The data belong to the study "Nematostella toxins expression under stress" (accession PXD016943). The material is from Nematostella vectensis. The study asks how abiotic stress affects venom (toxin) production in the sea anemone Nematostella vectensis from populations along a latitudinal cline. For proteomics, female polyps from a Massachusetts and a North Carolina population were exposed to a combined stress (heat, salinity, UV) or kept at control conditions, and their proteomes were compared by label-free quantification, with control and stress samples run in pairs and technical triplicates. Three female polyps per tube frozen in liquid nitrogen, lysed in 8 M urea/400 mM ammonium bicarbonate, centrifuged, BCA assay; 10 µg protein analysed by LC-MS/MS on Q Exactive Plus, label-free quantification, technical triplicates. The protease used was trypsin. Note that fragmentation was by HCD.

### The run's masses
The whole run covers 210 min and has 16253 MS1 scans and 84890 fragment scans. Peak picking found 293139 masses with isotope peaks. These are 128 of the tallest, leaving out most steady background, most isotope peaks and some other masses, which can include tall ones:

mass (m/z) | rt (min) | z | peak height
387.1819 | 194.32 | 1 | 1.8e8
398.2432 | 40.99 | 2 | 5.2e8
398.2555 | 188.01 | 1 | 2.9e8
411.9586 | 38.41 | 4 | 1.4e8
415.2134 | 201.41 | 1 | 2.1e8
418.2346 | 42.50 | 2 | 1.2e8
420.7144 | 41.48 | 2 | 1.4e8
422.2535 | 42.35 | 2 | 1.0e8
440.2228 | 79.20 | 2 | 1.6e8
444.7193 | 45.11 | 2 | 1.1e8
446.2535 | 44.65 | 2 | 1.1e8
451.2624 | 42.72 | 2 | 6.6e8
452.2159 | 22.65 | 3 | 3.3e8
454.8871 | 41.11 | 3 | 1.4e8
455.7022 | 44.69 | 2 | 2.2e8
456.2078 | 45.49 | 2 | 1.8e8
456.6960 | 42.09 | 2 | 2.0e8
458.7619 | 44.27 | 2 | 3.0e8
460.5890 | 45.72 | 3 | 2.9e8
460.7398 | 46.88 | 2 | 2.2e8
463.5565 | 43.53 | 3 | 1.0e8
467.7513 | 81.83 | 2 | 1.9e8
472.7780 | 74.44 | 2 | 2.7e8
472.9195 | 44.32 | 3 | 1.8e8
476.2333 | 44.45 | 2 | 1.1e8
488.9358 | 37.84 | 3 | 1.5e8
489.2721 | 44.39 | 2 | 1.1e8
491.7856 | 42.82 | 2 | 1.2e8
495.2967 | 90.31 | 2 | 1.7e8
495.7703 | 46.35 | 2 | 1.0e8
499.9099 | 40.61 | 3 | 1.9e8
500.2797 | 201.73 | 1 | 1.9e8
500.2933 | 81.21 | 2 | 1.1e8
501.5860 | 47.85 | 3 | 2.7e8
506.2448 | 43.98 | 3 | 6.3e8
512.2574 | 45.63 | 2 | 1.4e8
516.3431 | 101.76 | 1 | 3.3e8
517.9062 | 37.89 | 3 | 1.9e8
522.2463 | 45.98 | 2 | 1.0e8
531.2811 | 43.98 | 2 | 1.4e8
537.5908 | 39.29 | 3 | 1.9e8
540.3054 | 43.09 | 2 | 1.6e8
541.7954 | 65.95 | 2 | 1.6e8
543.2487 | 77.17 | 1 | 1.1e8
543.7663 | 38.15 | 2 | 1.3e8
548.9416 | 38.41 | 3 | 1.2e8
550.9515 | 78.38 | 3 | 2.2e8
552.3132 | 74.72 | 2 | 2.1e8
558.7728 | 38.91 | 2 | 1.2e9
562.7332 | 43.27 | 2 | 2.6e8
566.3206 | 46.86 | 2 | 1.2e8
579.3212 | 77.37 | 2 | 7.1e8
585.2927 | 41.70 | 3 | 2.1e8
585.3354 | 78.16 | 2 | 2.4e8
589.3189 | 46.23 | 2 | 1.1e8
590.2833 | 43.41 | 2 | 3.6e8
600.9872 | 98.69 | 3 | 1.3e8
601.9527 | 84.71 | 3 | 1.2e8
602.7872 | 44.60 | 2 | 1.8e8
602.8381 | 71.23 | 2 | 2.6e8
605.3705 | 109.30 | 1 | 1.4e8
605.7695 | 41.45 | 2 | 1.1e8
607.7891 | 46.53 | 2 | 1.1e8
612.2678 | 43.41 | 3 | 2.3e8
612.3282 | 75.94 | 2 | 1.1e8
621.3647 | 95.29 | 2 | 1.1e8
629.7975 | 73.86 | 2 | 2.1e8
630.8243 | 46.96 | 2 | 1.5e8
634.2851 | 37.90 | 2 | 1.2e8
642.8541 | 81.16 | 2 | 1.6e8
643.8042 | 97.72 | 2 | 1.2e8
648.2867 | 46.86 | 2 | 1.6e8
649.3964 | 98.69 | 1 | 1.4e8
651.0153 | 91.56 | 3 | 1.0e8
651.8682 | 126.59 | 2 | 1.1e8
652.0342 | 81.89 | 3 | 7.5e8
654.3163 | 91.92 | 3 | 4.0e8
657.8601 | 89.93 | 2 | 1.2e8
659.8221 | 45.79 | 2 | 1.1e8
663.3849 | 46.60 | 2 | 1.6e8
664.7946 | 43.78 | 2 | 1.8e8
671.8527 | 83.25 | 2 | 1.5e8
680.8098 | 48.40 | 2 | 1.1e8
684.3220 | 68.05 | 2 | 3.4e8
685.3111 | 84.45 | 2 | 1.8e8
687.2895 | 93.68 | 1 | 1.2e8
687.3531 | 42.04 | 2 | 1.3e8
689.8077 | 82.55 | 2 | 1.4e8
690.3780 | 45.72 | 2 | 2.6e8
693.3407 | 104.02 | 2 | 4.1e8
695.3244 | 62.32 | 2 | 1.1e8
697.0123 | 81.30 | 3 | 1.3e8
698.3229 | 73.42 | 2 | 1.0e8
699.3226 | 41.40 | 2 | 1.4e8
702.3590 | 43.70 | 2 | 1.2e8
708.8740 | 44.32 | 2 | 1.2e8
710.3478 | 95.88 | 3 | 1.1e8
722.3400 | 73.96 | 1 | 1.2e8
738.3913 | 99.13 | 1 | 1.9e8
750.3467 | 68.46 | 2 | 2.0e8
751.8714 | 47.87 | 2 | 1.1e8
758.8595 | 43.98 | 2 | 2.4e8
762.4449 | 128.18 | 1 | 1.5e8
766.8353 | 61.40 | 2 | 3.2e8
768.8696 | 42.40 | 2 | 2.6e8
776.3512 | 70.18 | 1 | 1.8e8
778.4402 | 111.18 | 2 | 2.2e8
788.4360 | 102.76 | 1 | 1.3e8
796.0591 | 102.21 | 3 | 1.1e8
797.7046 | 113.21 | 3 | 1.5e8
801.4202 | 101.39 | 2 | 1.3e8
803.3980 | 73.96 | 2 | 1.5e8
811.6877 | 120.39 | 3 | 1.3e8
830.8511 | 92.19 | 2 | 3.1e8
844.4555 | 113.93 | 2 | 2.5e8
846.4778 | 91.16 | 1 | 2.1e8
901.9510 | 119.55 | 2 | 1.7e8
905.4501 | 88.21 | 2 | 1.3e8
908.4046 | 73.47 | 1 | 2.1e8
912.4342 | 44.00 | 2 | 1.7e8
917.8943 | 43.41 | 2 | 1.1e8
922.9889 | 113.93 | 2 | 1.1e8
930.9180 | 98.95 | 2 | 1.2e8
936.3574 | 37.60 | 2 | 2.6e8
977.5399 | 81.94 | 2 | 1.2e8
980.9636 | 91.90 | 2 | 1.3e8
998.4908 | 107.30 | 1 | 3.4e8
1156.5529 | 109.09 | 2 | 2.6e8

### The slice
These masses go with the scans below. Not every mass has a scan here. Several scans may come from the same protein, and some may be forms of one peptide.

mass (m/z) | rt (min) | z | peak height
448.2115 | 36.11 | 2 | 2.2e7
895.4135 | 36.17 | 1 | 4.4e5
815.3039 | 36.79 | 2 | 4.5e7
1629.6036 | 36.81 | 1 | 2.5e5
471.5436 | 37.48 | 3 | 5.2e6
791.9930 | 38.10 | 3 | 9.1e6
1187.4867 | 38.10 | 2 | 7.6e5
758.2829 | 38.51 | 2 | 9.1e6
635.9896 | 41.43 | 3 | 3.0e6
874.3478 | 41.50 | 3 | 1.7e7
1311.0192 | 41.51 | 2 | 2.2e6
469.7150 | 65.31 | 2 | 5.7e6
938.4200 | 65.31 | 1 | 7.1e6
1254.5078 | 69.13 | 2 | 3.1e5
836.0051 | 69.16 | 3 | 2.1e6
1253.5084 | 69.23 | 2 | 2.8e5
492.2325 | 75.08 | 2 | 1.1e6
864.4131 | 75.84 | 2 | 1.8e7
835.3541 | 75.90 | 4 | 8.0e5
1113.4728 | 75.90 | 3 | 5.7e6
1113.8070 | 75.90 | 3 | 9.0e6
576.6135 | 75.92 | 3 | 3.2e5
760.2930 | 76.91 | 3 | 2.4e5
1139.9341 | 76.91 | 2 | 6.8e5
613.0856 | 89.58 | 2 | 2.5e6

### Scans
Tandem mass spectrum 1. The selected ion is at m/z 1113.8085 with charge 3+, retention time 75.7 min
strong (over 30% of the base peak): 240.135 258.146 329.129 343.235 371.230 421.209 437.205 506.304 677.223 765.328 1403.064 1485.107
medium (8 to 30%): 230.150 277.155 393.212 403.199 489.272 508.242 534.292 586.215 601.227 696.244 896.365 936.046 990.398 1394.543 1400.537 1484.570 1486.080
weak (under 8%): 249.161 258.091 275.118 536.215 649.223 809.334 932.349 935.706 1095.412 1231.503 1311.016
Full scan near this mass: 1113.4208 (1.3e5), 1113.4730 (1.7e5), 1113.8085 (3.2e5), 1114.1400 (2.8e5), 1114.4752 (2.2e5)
Assigned peaks:
mz,ion
230.150,a3
240.135,b3-H2O
258.146,b3
343.235,a4
371.230,b4
421.209,internal SGIY
534.292,b5
536.215,y4
696.244,y5
809.334,y6
896.365,y7
1311.016,y22++
1394.543,y24-NH3++
1400.537,y11
1403.064,y24++
1484.570,y25++
Best hit: ISGIYPSC[Carbamidomethyl]SITC[Carbamidomethyl]NAGKNDSC[Carbamidomethyl]EQSIC[Carbamidomethyl]NC[Carbamidomethyl]DK as its M+1 isotope
Est. probability: 0.90
Alternatives: n/a

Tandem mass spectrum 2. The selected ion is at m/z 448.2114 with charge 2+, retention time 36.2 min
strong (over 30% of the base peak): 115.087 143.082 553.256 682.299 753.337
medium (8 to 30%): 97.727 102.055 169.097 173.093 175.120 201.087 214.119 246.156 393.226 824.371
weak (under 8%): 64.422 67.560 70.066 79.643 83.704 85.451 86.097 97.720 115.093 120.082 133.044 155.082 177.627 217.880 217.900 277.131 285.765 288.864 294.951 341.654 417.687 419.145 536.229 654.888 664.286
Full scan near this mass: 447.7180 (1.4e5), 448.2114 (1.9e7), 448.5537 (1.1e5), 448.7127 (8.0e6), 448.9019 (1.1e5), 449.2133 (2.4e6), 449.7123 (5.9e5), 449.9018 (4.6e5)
Assigned peaks:
mz,ion
102.055,imm(E)
115.087,a2
120.082,imm(F)
133.044,imm(C(cam))
143.082,b2
173.093,internal AE-CO
175.120,y1
201.087,internal AE
214.119,b3
246.156,y2
277.131,y4++
341.654,y5++
393.226,y3
536.229,y4-NH3
553.256,y4
664.286,y5-H2O
682.299,y5
753.337,y6
824.371,y7
Best hit: AAAEC[Carbamidomethyl]FAR
Est. probability: 0.99
Alternatives: n/a

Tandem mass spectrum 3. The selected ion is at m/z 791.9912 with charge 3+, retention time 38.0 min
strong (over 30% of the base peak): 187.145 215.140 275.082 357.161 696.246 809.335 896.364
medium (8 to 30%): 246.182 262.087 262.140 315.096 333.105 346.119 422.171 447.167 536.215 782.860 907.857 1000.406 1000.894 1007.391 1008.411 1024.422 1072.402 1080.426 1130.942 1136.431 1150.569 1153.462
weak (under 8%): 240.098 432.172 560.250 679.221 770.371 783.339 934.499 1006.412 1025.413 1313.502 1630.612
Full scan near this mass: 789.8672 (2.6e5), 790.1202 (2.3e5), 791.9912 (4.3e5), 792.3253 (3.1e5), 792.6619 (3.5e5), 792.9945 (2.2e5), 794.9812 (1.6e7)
Assigned peaks:
mz,ion
187.145,a2
215.140,b2
262.087,internal TC[Carbamidomethyl]
262.140,y2
275.082,internal C[Carbamidomethyl]N
346.119,internal C[Carbamidomethyl]NA
357.161,b3-H2O
422.171,y3
447.167,internal TC[Carbamidomethyl]NA
536.215,y4
560.250,b5
679.221,y5-NH3
696.246,y5
809.335,y6
896.364,y7
907.857,y15++
1000.406,y17++
1006.412,y8-H2O
1007.391,y8-NH3
1024.422,y8
1080.426,y18++
1130.942,y19++
1136.431,y9-NH3
1153.462,y9
1313.502,y10
Best hit: ITC[Carbamidomethyl]NAGKNDSC[Carbamidomethyl]EQSIC[Carbamidomethyl]NC[Carbamidomethyl]DK
Est. probability: 0.99
Alternatives: n/a

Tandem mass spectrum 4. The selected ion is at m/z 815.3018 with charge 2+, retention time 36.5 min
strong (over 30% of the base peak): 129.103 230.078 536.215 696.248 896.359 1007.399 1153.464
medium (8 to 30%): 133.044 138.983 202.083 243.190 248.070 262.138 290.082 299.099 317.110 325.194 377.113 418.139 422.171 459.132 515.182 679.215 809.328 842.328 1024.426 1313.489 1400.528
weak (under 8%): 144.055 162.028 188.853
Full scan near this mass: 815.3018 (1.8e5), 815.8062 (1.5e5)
Relative to scan 3, the neutral mass is about 744.36 Da lighter. The peaks in common include that scan's y3, y4, y5, y6, y7, y8, y9 and y10.
Assigned peaks:
mz,ion
129.103,y1-H2O
133.044,imm(C(cam))
202.083,a2
230.078,b2
248.070,internal SC[Carbamidomethyl]
262.138,y2
290.082,internal C[Carbamidomethyl]E
299.099,b3-H2O
317.110,b3
377.113,internal SC[Carbamidomethyl]E
418.139,internal C[Carbamidomethyl]EQ
422.171,y3
459.132,b4-H2O
536.215,y4
679.215,y5-NH3
696.248,y5
809.328,y6
896.359,y7
1007.399,y8-NH3
1024.426,y8
1153.464,y9
1313.489,y10
1400.528,y11
Best hit: NDSC[Carbamidomethyl]EQSIC[Carbamidomethyl]NC[Carbamidomethyl]DK
Est. probability: 0.90
Alternatives: n/a

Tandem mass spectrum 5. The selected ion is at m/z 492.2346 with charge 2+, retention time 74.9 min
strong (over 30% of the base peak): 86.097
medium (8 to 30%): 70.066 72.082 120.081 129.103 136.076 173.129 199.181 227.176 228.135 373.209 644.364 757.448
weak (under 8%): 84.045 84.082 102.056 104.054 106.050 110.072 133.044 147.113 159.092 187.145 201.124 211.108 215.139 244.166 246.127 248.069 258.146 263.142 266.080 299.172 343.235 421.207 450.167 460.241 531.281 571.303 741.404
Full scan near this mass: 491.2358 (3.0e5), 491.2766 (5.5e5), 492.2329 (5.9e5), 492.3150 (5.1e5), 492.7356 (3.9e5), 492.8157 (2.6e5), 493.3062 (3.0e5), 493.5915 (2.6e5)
Assigned peaks:
mz,ion
70.066,imm(P)
86.097,imm(L/I)
106.050,y1
133.044,imm(C(cam))
136.076,imm(Y)
173.129,a2
201.124,b2
248.069,y2-H2O
258.146,b3
266.080,y2
421.207,internal SGIY
450.167,y4
Best hit: ISGIYPSC[Carbamidomethyl]S
Est. probability: 0.70
Alternatives: n/a

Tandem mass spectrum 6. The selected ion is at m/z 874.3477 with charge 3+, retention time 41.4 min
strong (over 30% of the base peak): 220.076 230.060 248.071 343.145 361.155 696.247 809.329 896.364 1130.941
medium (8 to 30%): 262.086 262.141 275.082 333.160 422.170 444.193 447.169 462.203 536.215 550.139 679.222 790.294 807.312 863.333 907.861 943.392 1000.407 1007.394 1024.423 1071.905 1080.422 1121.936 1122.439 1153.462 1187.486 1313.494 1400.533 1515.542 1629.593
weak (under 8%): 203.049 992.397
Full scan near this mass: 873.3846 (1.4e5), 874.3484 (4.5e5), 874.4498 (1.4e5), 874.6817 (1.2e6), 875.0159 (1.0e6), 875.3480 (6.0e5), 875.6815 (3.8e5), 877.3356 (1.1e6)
Against scan 3, the neutral mass is about 247.07 Da heavier. The peaks in common include that scan's y7, y8, y9, y10, y15++, y17++, y18++ and y19++. Moved by the same mass: scan 3's b2 to 462.203 (b4 here), b5 to 807.312 (b7 here).
Assigned peaks:
mz,ion
220.076,a2
230.060,b2-H2O
248.071,b2
262.086,internal TC[Carbamidomethyl]
262.141,y2
275.082,internal C[Carbamidomethyl]N
333.160,a3
343.145,b3-H2O
361.155,b3
422.170,y3
444.193,b4-H2O
447.169,internal TC[Carbamidomethyl]NA
462.203,b4
536.215,y4
550.139,internal C[Carbamidomethyl]NC[Carbamidomethyl]D
679.222,y5-NH3
696.247,y5
790.294,b7-NH3
807.312,b7
809.329,y6
863.333,b15++
896.364,y7
907.861,y15++
1000.407,y17++
1007.394,y8-NH3
1024.423,y8
1071.905,y18-NH3++
1080.422,y18++
1121.936,y19-H2O++
1122.439,y19-NH3++
1130.941,y19++
1153.462,y9
1187.486,y20++
1313.494,y10
1400.533,y11
1515.542,y12
1629.593,y13
Best hit: C[Carbamidomethyl]SITC[Carbamidomethyl]NAGKNDSC[Carbamidomethyl]EQSIC[Carbamidomethyl]NC[Carbamidomethyl]DK
Est. probability: 0.99
Alternatives: n/a

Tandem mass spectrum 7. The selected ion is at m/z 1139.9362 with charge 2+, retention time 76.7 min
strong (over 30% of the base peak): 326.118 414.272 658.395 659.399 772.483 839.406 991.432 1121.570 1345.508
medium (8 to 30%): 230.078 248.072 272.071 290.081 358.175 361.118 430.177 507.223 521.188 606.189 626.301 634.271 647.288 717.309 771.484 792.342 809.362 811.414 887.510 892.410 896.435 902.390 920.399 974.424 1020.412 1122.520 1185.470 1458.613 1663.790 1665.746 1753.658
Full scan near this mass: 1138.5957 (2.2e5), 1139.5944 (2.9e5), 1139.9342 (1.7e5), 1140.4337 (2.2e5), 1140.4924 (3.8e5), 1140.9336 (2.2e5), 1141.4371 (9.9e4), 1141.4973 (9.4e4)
Compared with scan 4, this peptide measures about 649.27 Da heavier. Shared peaks include that scan's b2. Shifted by that mass: scan 4's y4 to 1185.470 (y10 here), y5 to 1345.508 (y11 here).
Assigned peaks:
mz,ion
230.078,b2
326.118,y2
361.118,internal AEC[Carbamidomethyl]
606.189,b5
1185.470,y10
1345.508,y11
1753.658,b15
Best hit: NDSC[Carbamidomethyl]EQSIC[Carbamidomethyl]NC[Carbamidomethyl]DKAAAEC[Carbamidomethyl]F
Est. probability: 0.90
Alternatives: n/a

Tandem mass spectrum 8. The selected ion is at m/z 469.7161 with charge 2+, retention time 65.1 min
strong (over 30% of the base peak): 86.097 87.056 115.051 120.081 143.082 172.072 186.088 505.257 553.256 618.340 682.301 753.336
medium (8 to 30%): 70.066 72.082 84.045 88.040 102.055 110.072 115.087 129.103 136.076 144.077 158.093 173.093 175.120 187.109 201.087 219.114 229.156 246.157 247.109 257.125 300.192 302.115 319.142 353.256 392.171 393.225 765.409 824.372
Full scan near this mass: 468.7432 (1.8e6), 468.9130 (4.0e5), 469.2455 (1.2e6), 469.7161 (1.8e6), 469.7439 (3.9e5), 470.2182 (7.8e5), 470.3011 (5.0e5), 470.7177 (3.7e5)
Compared with scan 2, this peptide measures about 43.01 Da heavier. The peaks in common include scan 2's y1, y2, y3, y4, y5, y6 and y7. Moved by the same mass: scan 2's b2 to 186.088, b3 to 257.125.
Assigned peaks:
mz,ion
84.045,imm(E-H2O)
87.056,a1
102.055,imm(E)
115.051,b1
115.087,internal AA-CO
120.081,imm(F)
143.082,internal AA
158.093,a2
173.093,internal AE-CO
175.120,y1
186.088,b2
201.087,internal AE
219.114,internal FA
246.157,y2
257.125,b3
393.225,y3
553.256,y4
682.301,y5
753.336,y6
824.372,y7
Best hit: [Carbamyl]-AAAEC[Carbamidomethyl]FAR
Est. probability: 0.90
Alternatives: n/a

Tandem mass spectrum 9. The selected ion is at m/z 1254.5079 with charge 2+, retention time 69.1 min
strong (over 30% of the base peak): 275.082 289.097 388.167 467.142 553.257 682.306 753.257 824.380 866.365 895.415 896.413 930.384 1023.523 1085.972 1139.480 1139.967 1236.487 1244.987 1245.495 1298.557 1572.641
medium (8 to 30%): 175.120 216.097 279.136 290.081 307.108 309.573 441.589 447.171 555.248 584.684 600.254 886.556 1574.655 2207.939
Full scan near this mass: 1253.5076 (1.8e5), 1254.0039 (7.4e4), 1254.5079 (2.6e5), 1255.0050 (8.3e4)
Assigned peaks:
mz,ion
175.120,y1
388.167,internal IC[Carbamidomethyl]N
553.257,y4
682.306,y5
824.380,y7
895.415,y8
896.413,y8 isotope
1023.523,y9
1244.987,prec-NH3++
1245.495,prec-NH3++ isotope
1298.557,y11
1572.641,y13
Best hit: NDSC[Carbamidomethyl]EQSIC[Carbamidomethyl]NC[Carbamidomethyl]DKAAAEC[Carbamidomethyl]FAR as its M+2 isotope
Est. probability: 0.85
Alternatives: n/a

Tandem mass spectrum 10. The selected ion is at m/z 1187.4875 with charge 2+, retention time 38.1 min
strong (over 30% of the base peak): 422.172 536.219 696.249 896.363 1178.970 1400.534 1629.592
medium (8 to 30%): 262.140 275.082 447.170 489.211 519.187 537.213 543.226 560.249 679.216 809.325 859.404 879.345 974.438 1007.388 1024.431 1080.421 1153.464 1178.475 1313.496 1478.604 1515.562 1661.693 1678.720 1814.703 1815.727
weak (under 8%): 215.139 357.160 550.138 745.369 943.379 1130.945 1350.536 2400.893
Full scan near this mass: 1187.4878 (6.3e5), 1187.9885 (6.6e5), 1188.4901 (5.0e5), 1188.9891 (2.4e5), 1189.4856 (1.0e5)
The same neutral mass as scan 3, in a different charge state and at about the same time. Recurring here: that scan's y5, y6, y7, y8, y9, y10, y18++ and y19++.
Assigned peaks:
mz,ion
215.139,b2
262.140,y2
275.082,internal C[Carbamidomethyl]N
357.160,b3-H2O
422.172,y3
447.170,internal TC[Carbamidomethyl]NA
489.211,b4
519.187,y4-NH3
536.219,y4
543.226,b5-NH3
550.138,internal C[Carbamidomethyl]NC[Carbamidomethyl]D
560.249,b5
679.216,y5-NH3
696.249,y5
745.369,b7
809.325,y6
859.404,b8
879.345,y14++
896.363,y7
943.379,y16++
974.438,b9
1007.388,y8-NH3
1024.431,y8
1080.421,y18++
1130.945,y19++
1153.464,y9
1178.475,prec-H2O++
1178.970,prec-NH3++
1313.496,y10
1350.536,b12
1400.534,y11
1478.604,b13
1515.562,y12
1629.592,y13
1661.693,b15-NH3
1678.720,b15
1814.703,y15
Best hit: ITC[Carbamidomethyl]NAGKNDSC[Carbamidomethyl]EQSIC[Carbamidomethyl]NC[Carbamidomethyl]DK
Est. probability: 0.99
Alternatives: n/a

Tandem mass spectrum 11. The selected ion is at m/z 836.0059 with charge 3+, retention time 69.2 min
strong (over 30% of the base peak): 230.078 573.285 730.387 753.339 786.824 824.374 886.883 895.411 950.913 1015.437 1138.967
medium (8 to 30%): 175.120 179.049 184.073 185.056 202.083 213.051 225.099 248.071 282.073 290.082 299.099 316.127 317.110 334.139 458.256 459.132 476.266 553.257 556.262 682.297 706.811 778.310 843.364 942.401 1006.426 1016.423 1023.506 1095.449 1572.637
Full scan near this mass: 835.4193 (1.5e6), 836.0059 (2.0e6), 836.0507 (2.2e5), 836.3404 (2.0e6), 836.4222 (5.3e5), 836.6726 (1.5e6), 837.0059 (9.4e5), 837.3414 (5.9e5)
Against scan 7, the neutral mass is about 227.14 Da heavier. The peaks in common include that scan's b2. Moved by the same mass: scan 7's y2 to 553.257 (y4 here), y11 to 1572.637 (y13 here).
Assigned peaks:
mz,ion
175.120,y1
202.083,a2
213.051,b2-NH3
230.078,b2
248.071,internal SC[Carbamidomethyl]
290.082,internal C[Carbamidomethyl]E
299.099,b3-H2O
317.110,b3
459.132,b4-H2O
553.257,y4
682.297,y5
706.811,y12++
753.339,y6
778.310,y13-NH3++
786.824,y13++
824.374,y7
843.364,y14++
886.883,y15++
895.411,y8
942.401,y16-NH3++
950.913,y16++
1006.426,y17-H2O++
1015.437,y17++
1023.506,y9
1095.449,y18++
1138.967,y19++
1572.637,y13
Best hit: NDSC[Carbamidomethyl]EQSIC[Carbamidomethyl]NC[Carbamidomethyl]DKAAAEC[Carbamidomethyl]FAR
Est. probability: 0.99
Alternatives: n/a

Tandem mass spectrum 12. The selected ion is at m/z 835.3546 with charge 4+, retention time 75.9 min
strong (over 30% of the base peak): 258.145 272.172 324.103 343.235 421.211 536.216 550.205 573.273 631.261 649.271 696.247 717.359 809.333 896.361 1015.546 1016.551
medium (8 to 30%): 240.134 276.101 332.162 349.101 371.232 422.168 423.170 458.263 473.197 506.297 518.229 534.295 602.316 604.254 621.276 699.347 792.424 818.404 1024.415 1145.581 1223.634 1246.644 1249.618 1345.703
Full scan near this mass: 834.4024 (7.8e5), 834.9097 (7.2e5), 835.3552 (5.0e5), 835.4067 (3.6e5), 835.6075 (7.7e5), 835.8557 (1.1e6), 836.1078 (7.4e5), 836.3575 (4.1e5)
Compared with scan 6, this peptide measures about 717.37 Da heavier. Recurring here: that scan's y3, y4, y5, y6, y7 and y8.
Assigned peaks:
mz,ion
240.134,b3-H2O
258.145,b3
343.235,a4
371.232,b4
421.211,internal SGIY
422.168,y3
506.297,a5
534.295,b5
536.216,y4
696.247,y5
809.333,y6
896.361,y7
1024.415,y8
Best hit: ISGIYPSC[Carbamidomethyl]SITC[Carbamidomethyl]NAGKNDSC[Carbamidomethyl]EQSIC[Carbamidomethyl]NC[Carbamidomethyl]DK
Est. probability: 0.90
Alternatives: n/a

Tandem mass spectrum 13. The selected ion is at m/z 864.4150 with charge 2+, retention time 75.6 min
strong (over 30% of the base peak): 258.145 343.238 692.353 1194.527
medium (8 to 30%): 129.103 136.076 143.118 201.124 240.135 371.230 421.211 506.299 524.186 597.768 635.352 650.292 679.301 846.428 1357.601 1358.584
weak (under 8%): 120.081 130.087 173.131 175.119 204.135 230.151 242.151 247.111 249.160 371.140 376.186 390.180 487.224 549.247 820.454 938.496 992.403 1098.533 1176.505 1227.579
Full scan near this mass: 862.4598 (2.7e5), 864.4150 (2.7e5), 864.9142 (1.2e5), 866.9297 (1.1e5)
Assigned peaks:
mz,ion
129.103,y1-H2O
130.087,y1-NH3
136.076,imm(Y)
173.131,a2
201.124,b2
204.135,y2
230.151,a3
240.135,b3-H2O
258.145,b3
343.238,a4
371.230,b4
421.211,internal SGIY
549.247,y5
597.768,y11++
650.292,y6
679.301,y12++
1194.527,y11
1357.601,y12
Best hit: ISGIYPSC[Carbamidomethyl]SITC[Carbamidomethyl]NAGK
Est. probability: 0.90
Alternatives: n/a

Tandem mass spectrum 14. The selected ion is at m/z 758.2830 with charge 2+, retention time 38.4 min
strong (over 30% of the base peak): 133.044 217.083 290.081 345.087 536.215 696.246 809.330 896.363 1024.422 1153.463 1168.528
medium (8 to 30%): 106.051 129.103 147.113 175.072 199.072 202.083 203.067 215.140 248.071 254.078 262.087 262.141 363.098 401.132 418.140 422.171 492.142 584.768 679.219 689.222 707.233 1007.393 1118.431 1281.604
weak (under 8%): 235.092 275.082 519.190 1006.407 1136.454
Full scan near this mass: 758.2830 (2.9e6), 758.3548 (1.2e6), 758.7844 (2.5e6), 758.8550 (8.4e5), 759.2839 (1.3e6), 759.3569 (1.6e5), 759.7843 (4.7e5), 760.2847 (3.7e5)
Against scan 4, this peptide measures about 114.04 Da lighter. Recurring here: scan 4's y2, y3, y4, y5, y6, y7, y8 and y9. Shifted by that mass: scan 4's b3 to 203.067 (b2 here).
Assigned peaks:
mz,ion
129.103,y1-H2O
133.044,imm(C(cam))
147.113,y1
175.072,a2
203.067,b2
248.071,internal SC[Carbamidomethyl]
262.087,internal C[Carbamidomethyl]E-CO
262.141,y2
275.082,internal C[Carbamidomethyl]N
290.081,internal C[Carbamidomethyl]E
345.087,b3-H2O
363.098,b3
418.140,internal C[Carbamidomethyl]EQ
422.171,y3
492.142,b4
519.190,y4-NH3
536.215,y4
679.219,y5-NH3
689.222,b6-H2O
696.246,y5
707.233,b6
809.330,y6
896.363,y7
1006.407,y8-H2O
1007.393,y8-NH3
1024.422,y8
1153.463,y9
Best hit: DSC[Carbamidomethyl]EQSIC[Carbamidomethyl]NC[Carbamidomethyl]DK
Est. probability: 0.99
Alternatives: n/a

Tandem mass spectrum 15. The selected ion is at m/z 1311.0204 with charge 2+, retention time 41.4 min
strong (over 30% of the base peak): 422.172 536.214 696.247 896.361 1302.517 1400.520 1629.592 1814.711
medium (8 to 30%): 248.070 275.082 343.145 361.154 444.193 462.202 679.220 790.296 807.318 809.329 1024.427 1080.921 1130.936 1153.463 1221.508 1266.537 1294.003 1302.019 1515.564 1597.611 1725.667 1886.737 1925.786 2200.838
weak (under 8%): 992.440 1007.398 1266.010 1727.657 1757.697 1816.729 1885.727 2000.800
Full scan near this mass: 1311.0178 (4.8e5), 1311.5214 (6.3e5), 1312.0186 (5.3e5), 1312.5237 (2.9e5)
The same neutral mass as scan 6, at another charge and at about the same time. Shared peaks include scan 6's y6, y7, y8, y9, y11, y12, y13 and y19++.
Assigned peaks:
mz,ion
248.070,b2
275.082,internal C[Carbamidomethyl]N
343.145,b3-H2O
361.154,b3
422.172,y3
444.193,b4-H2O
462.202,b4
536.214,y4
679.220,y5-NH3
696.247,y5
790.296,b7-NH3
807.318,b7
809.329,y6
896.361,y7
992.440,b9
1007.398,y8-NH3
1024.427,y8
1130.936,y19++
1153.463,y9
1221.508,b11
1302.019,prec-H2O++
1302.517,prec-NH3++
1400.520,y11
1515.564,y12
1597.611,b14
1629.592,y13
1725.667,b15
1757.697,y14
1814.711,y15
1885.727,y16
1886.737,y16 isotope
1925.786,b17
Best hit: C[Carbamidomethyl]SITC[Carbamidomethyl]NAGKNDSC[Carbamidomethyl]EQSIC[Carbamidomethyl]NC[Carbamidomethyl]DK
Est. probability: 0.99
Alternatives: n/a

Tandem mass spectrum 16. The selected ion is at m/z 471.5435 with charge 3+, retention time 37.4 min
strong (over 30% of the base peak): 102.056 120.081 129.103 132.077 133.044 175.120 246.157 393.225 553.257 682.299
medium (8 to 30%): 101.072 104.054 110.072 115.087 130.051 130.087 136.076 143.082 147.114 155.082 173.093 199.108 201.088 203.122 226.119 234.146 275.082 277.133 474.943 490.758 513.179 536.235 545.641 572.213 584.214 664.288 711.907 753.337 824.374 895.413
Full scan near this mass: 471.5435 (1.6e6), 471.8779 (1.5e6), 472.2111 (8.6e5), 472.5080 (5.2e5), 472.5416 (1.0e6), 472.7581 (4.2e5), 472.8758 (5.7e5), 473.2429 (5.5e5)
Against scan 2, the neutral mass is about 517.20 Da heavier. The peaks in common include scan 2's y1, y2, y3, y4, y4++, y5, y6 and y7.
Assigned peaks:
mz,ion
102.056,imm(E)
115.087,internal AA-CO
120.081,imm(F)
133.044,imm(C(cam))
143.082,internal AA
173.093,internal AE-CO
175.120,y1
201.088,internal AE
246.157,y2
275.082,b2
277.133,y4++
393.225,y3
536.235,y4-NH3
553.257,y4
572.213,b5-NH3
664.288,y5-H2O
682.299,y5
753.337,y6
824.374,y7
895.413,y8
Best hit: NC[Carbamidomethyl]DKAAAEC[Carbamidomethyl]FAR
Est. probability: 0.99
Alternatives: n/a

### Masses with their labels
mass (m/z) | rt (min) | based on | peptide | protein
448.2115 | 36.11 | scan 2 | AAAEC[Carbamidomethyl]FAR | Phospholipase A2-like central domain-containing protein (A7RYD7)
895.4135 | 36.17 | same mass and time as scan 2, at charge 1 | AAAEC[Carbamidomethyl]FAR | Phospholipase A2-like central domain-containing protein (A7RYD7)
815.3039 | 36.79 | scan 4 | NDSC[Carbamidomethyl]EQSIC[Carbamidomethyl]NC[Carbamidomethyl]DK | Phospholipase A2-like central domain-containing protein (A7RYD7)
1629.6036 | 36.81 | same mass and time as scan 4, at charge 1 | NDSC[Carbamidomethyl]EQSIC[Carbamidomethyl]NC[Carbamidomethyl]DK | Phospholipase A2-like central domain-containing protein (A7RYD7)
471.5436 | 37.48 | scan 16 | NC[Carbamidomethyl]DKAAAEC[Carbamidomethyl]FAR | Phospholipase A2-like central domain-containing protein (A7RYD7)
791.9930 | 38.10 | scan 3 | ITC[Carbamidomethyl]NAGKNDSC[Carbamidomethyl]EQSIC[Carbamidomethyl]NC[Carbamidomethyl]DK | Phospholipase A2-like central domain-containing protein (A7RYD7)
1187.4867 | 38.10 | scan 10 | ITC[Carbamidomethyl]NAGKNDSC[Carbamidomethyl]EQSIC[Carbamidomethyl]NC[Carbamidomethyl]DK | Phospholipase A2-like central domain-containing protein (A7RYD7)
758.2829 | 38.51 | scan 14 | DSC[Carbamidomethyl]EQSIC[Carbamidomethyl]NC[Carbamidomethyl]DK | Phospholipase A2-like central domain-containing protein (A7RYD7)
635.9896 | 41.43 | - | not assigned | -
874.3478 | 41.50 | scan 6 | C[Carbamidomethyl]SITC[Carbamidomethyl]NAGKNDSC[Carbamidomethyl]EQSIC[Carbamidomethyl]NC[Carbamidomethyl]DK | Phospholipase A2-like central domain-containing protein (A7RYD7)
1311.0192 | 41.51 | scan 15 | C[Carbamidomethyl]SITC[Carbamidomethyl]NAGKNDSC[Carbamidomethyl]EQSIC[Carbamidomethyl]NC[Carbamidomethyl]DK | Phospholipase A2-like central domain-containing protein (A7RYD7)
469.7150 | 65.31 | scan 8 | [Carbamyl]-AAAEC[Carbamidomethyl]FAR | Phospholipase A2-like central domain-containing protein (A7RYD7)
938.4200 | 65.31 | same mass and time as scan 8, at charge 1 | [Carbamyl]-AAAEC[Carbamidomethyl]FAR | Phospholipase A2-like central domain-containing protein (A7RYD7)
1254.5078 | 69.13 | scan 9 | NDSC[Carbamidomethyl]EQSIC[Carbamidomethyl]NC[Carbamidomethyl]DKAAAEC[Carbamidomethyl]FAR as its M+2 isotope | Phospholipase A2-like central domain-containing protein (A7RYD7)
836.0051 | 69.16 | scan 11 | NDSC[Carbamidomethyl]EQSIC[Carbamidomethyl]NC[Carbamidomethyl]DKAAAEC[Carbamidomethyl]FAR | Phospholipase A2-like central domain-containing protein (A7RYD7)
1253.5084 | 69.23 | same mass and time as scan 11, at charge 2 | NDSC[Carbamidomethyl]EQSIC[Carbamidomethyl]NC[Carbamidomethyl]DKAAAEC[Carbamidomethyl]FAR | Phospholipase A2-like central domain-containing protein (A7RYD7)
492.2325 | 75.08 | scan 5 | ISGIYPSC[Carbamidomethyl]S (uncertain) | Phospholipase A2-like central domain-containing protein (A7RYD7), if the peptide is right
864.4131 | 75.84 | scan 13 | ISGIYPSC[Carbamidomethyl]SITC[Carbamidomethyl]NAGK | Phospholipase A2-like central domain-containing protein (A7RYD7)
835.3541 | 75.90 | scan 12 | ISGIYPSC[Carbamidomethyl]SITC[Carbamidomethyl]NAGKNDSC[Carbamidomethyl]EQSIC[Carbamidomethyl]NC[Carbamidomethyl]DK | Phospholipase A2-like central domain-containing protein (A7RYD7)
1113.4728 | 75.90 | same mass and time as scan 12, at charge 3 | ISGIYPSC[Carbamidomethyl]SITC[Carbamidomethyl]NAGKNDSC[Carbamidomethyl]EQSIC[Carbamidomethyl]NC[Carbamidomethyl]DK | Phospholipase A2-like central domain-containing protein (A7RYD7)
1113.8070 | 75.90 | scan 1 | ISGIYPSC[Carbamidomethyl]SITC[Carbamidomethyl]NAGKNDSC[Carbamidomethyl]EQSIC[Carbamidomethyl]NC[Carbamidomethyl]DK as its M+1 isotope | Phospholipase A2-like central domain-containing protein (A7RYD7)
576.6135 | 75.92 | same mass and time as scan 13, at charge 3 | ISGIYPSC[Carbamidomethyl]SITC[Carbamidomethyl]NAGK | Phospholipase A2-like central domain-containing protein (A7RYD7)
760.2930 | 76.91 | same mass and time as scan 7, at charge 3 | NDSC[Carbamidomethyl]EQSIC[Carbamidomethyl]NC[Carbamidomethyl]DKAAAEC[Carbamidomethyl]F | Phospholipase A2-like central domain-containing protein (A7RYD7)
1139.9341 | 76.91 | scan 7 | NDSC[Carbamidomethyl]EQSIC[Carbamidomethyl]NC[Carbamidomethyl]DKAAAEC[Carbamidomethyl]F | Phospholipase A2-like central domain-containing protein (A7RYD7)
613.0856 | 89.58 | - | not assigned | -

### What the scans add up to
- Scans 1, 2, 3, 4, 6, 7, 8, 9, 10, 11, 12, 13, 14, 15 and 16: 10 peptides of Phospholipase A2-like central domain-containing protein (NEMVEDRAFT_v1g39271, A7RYD7). These scans cover residues 64-100 of its 107 residues. Scan 5 may belong here too.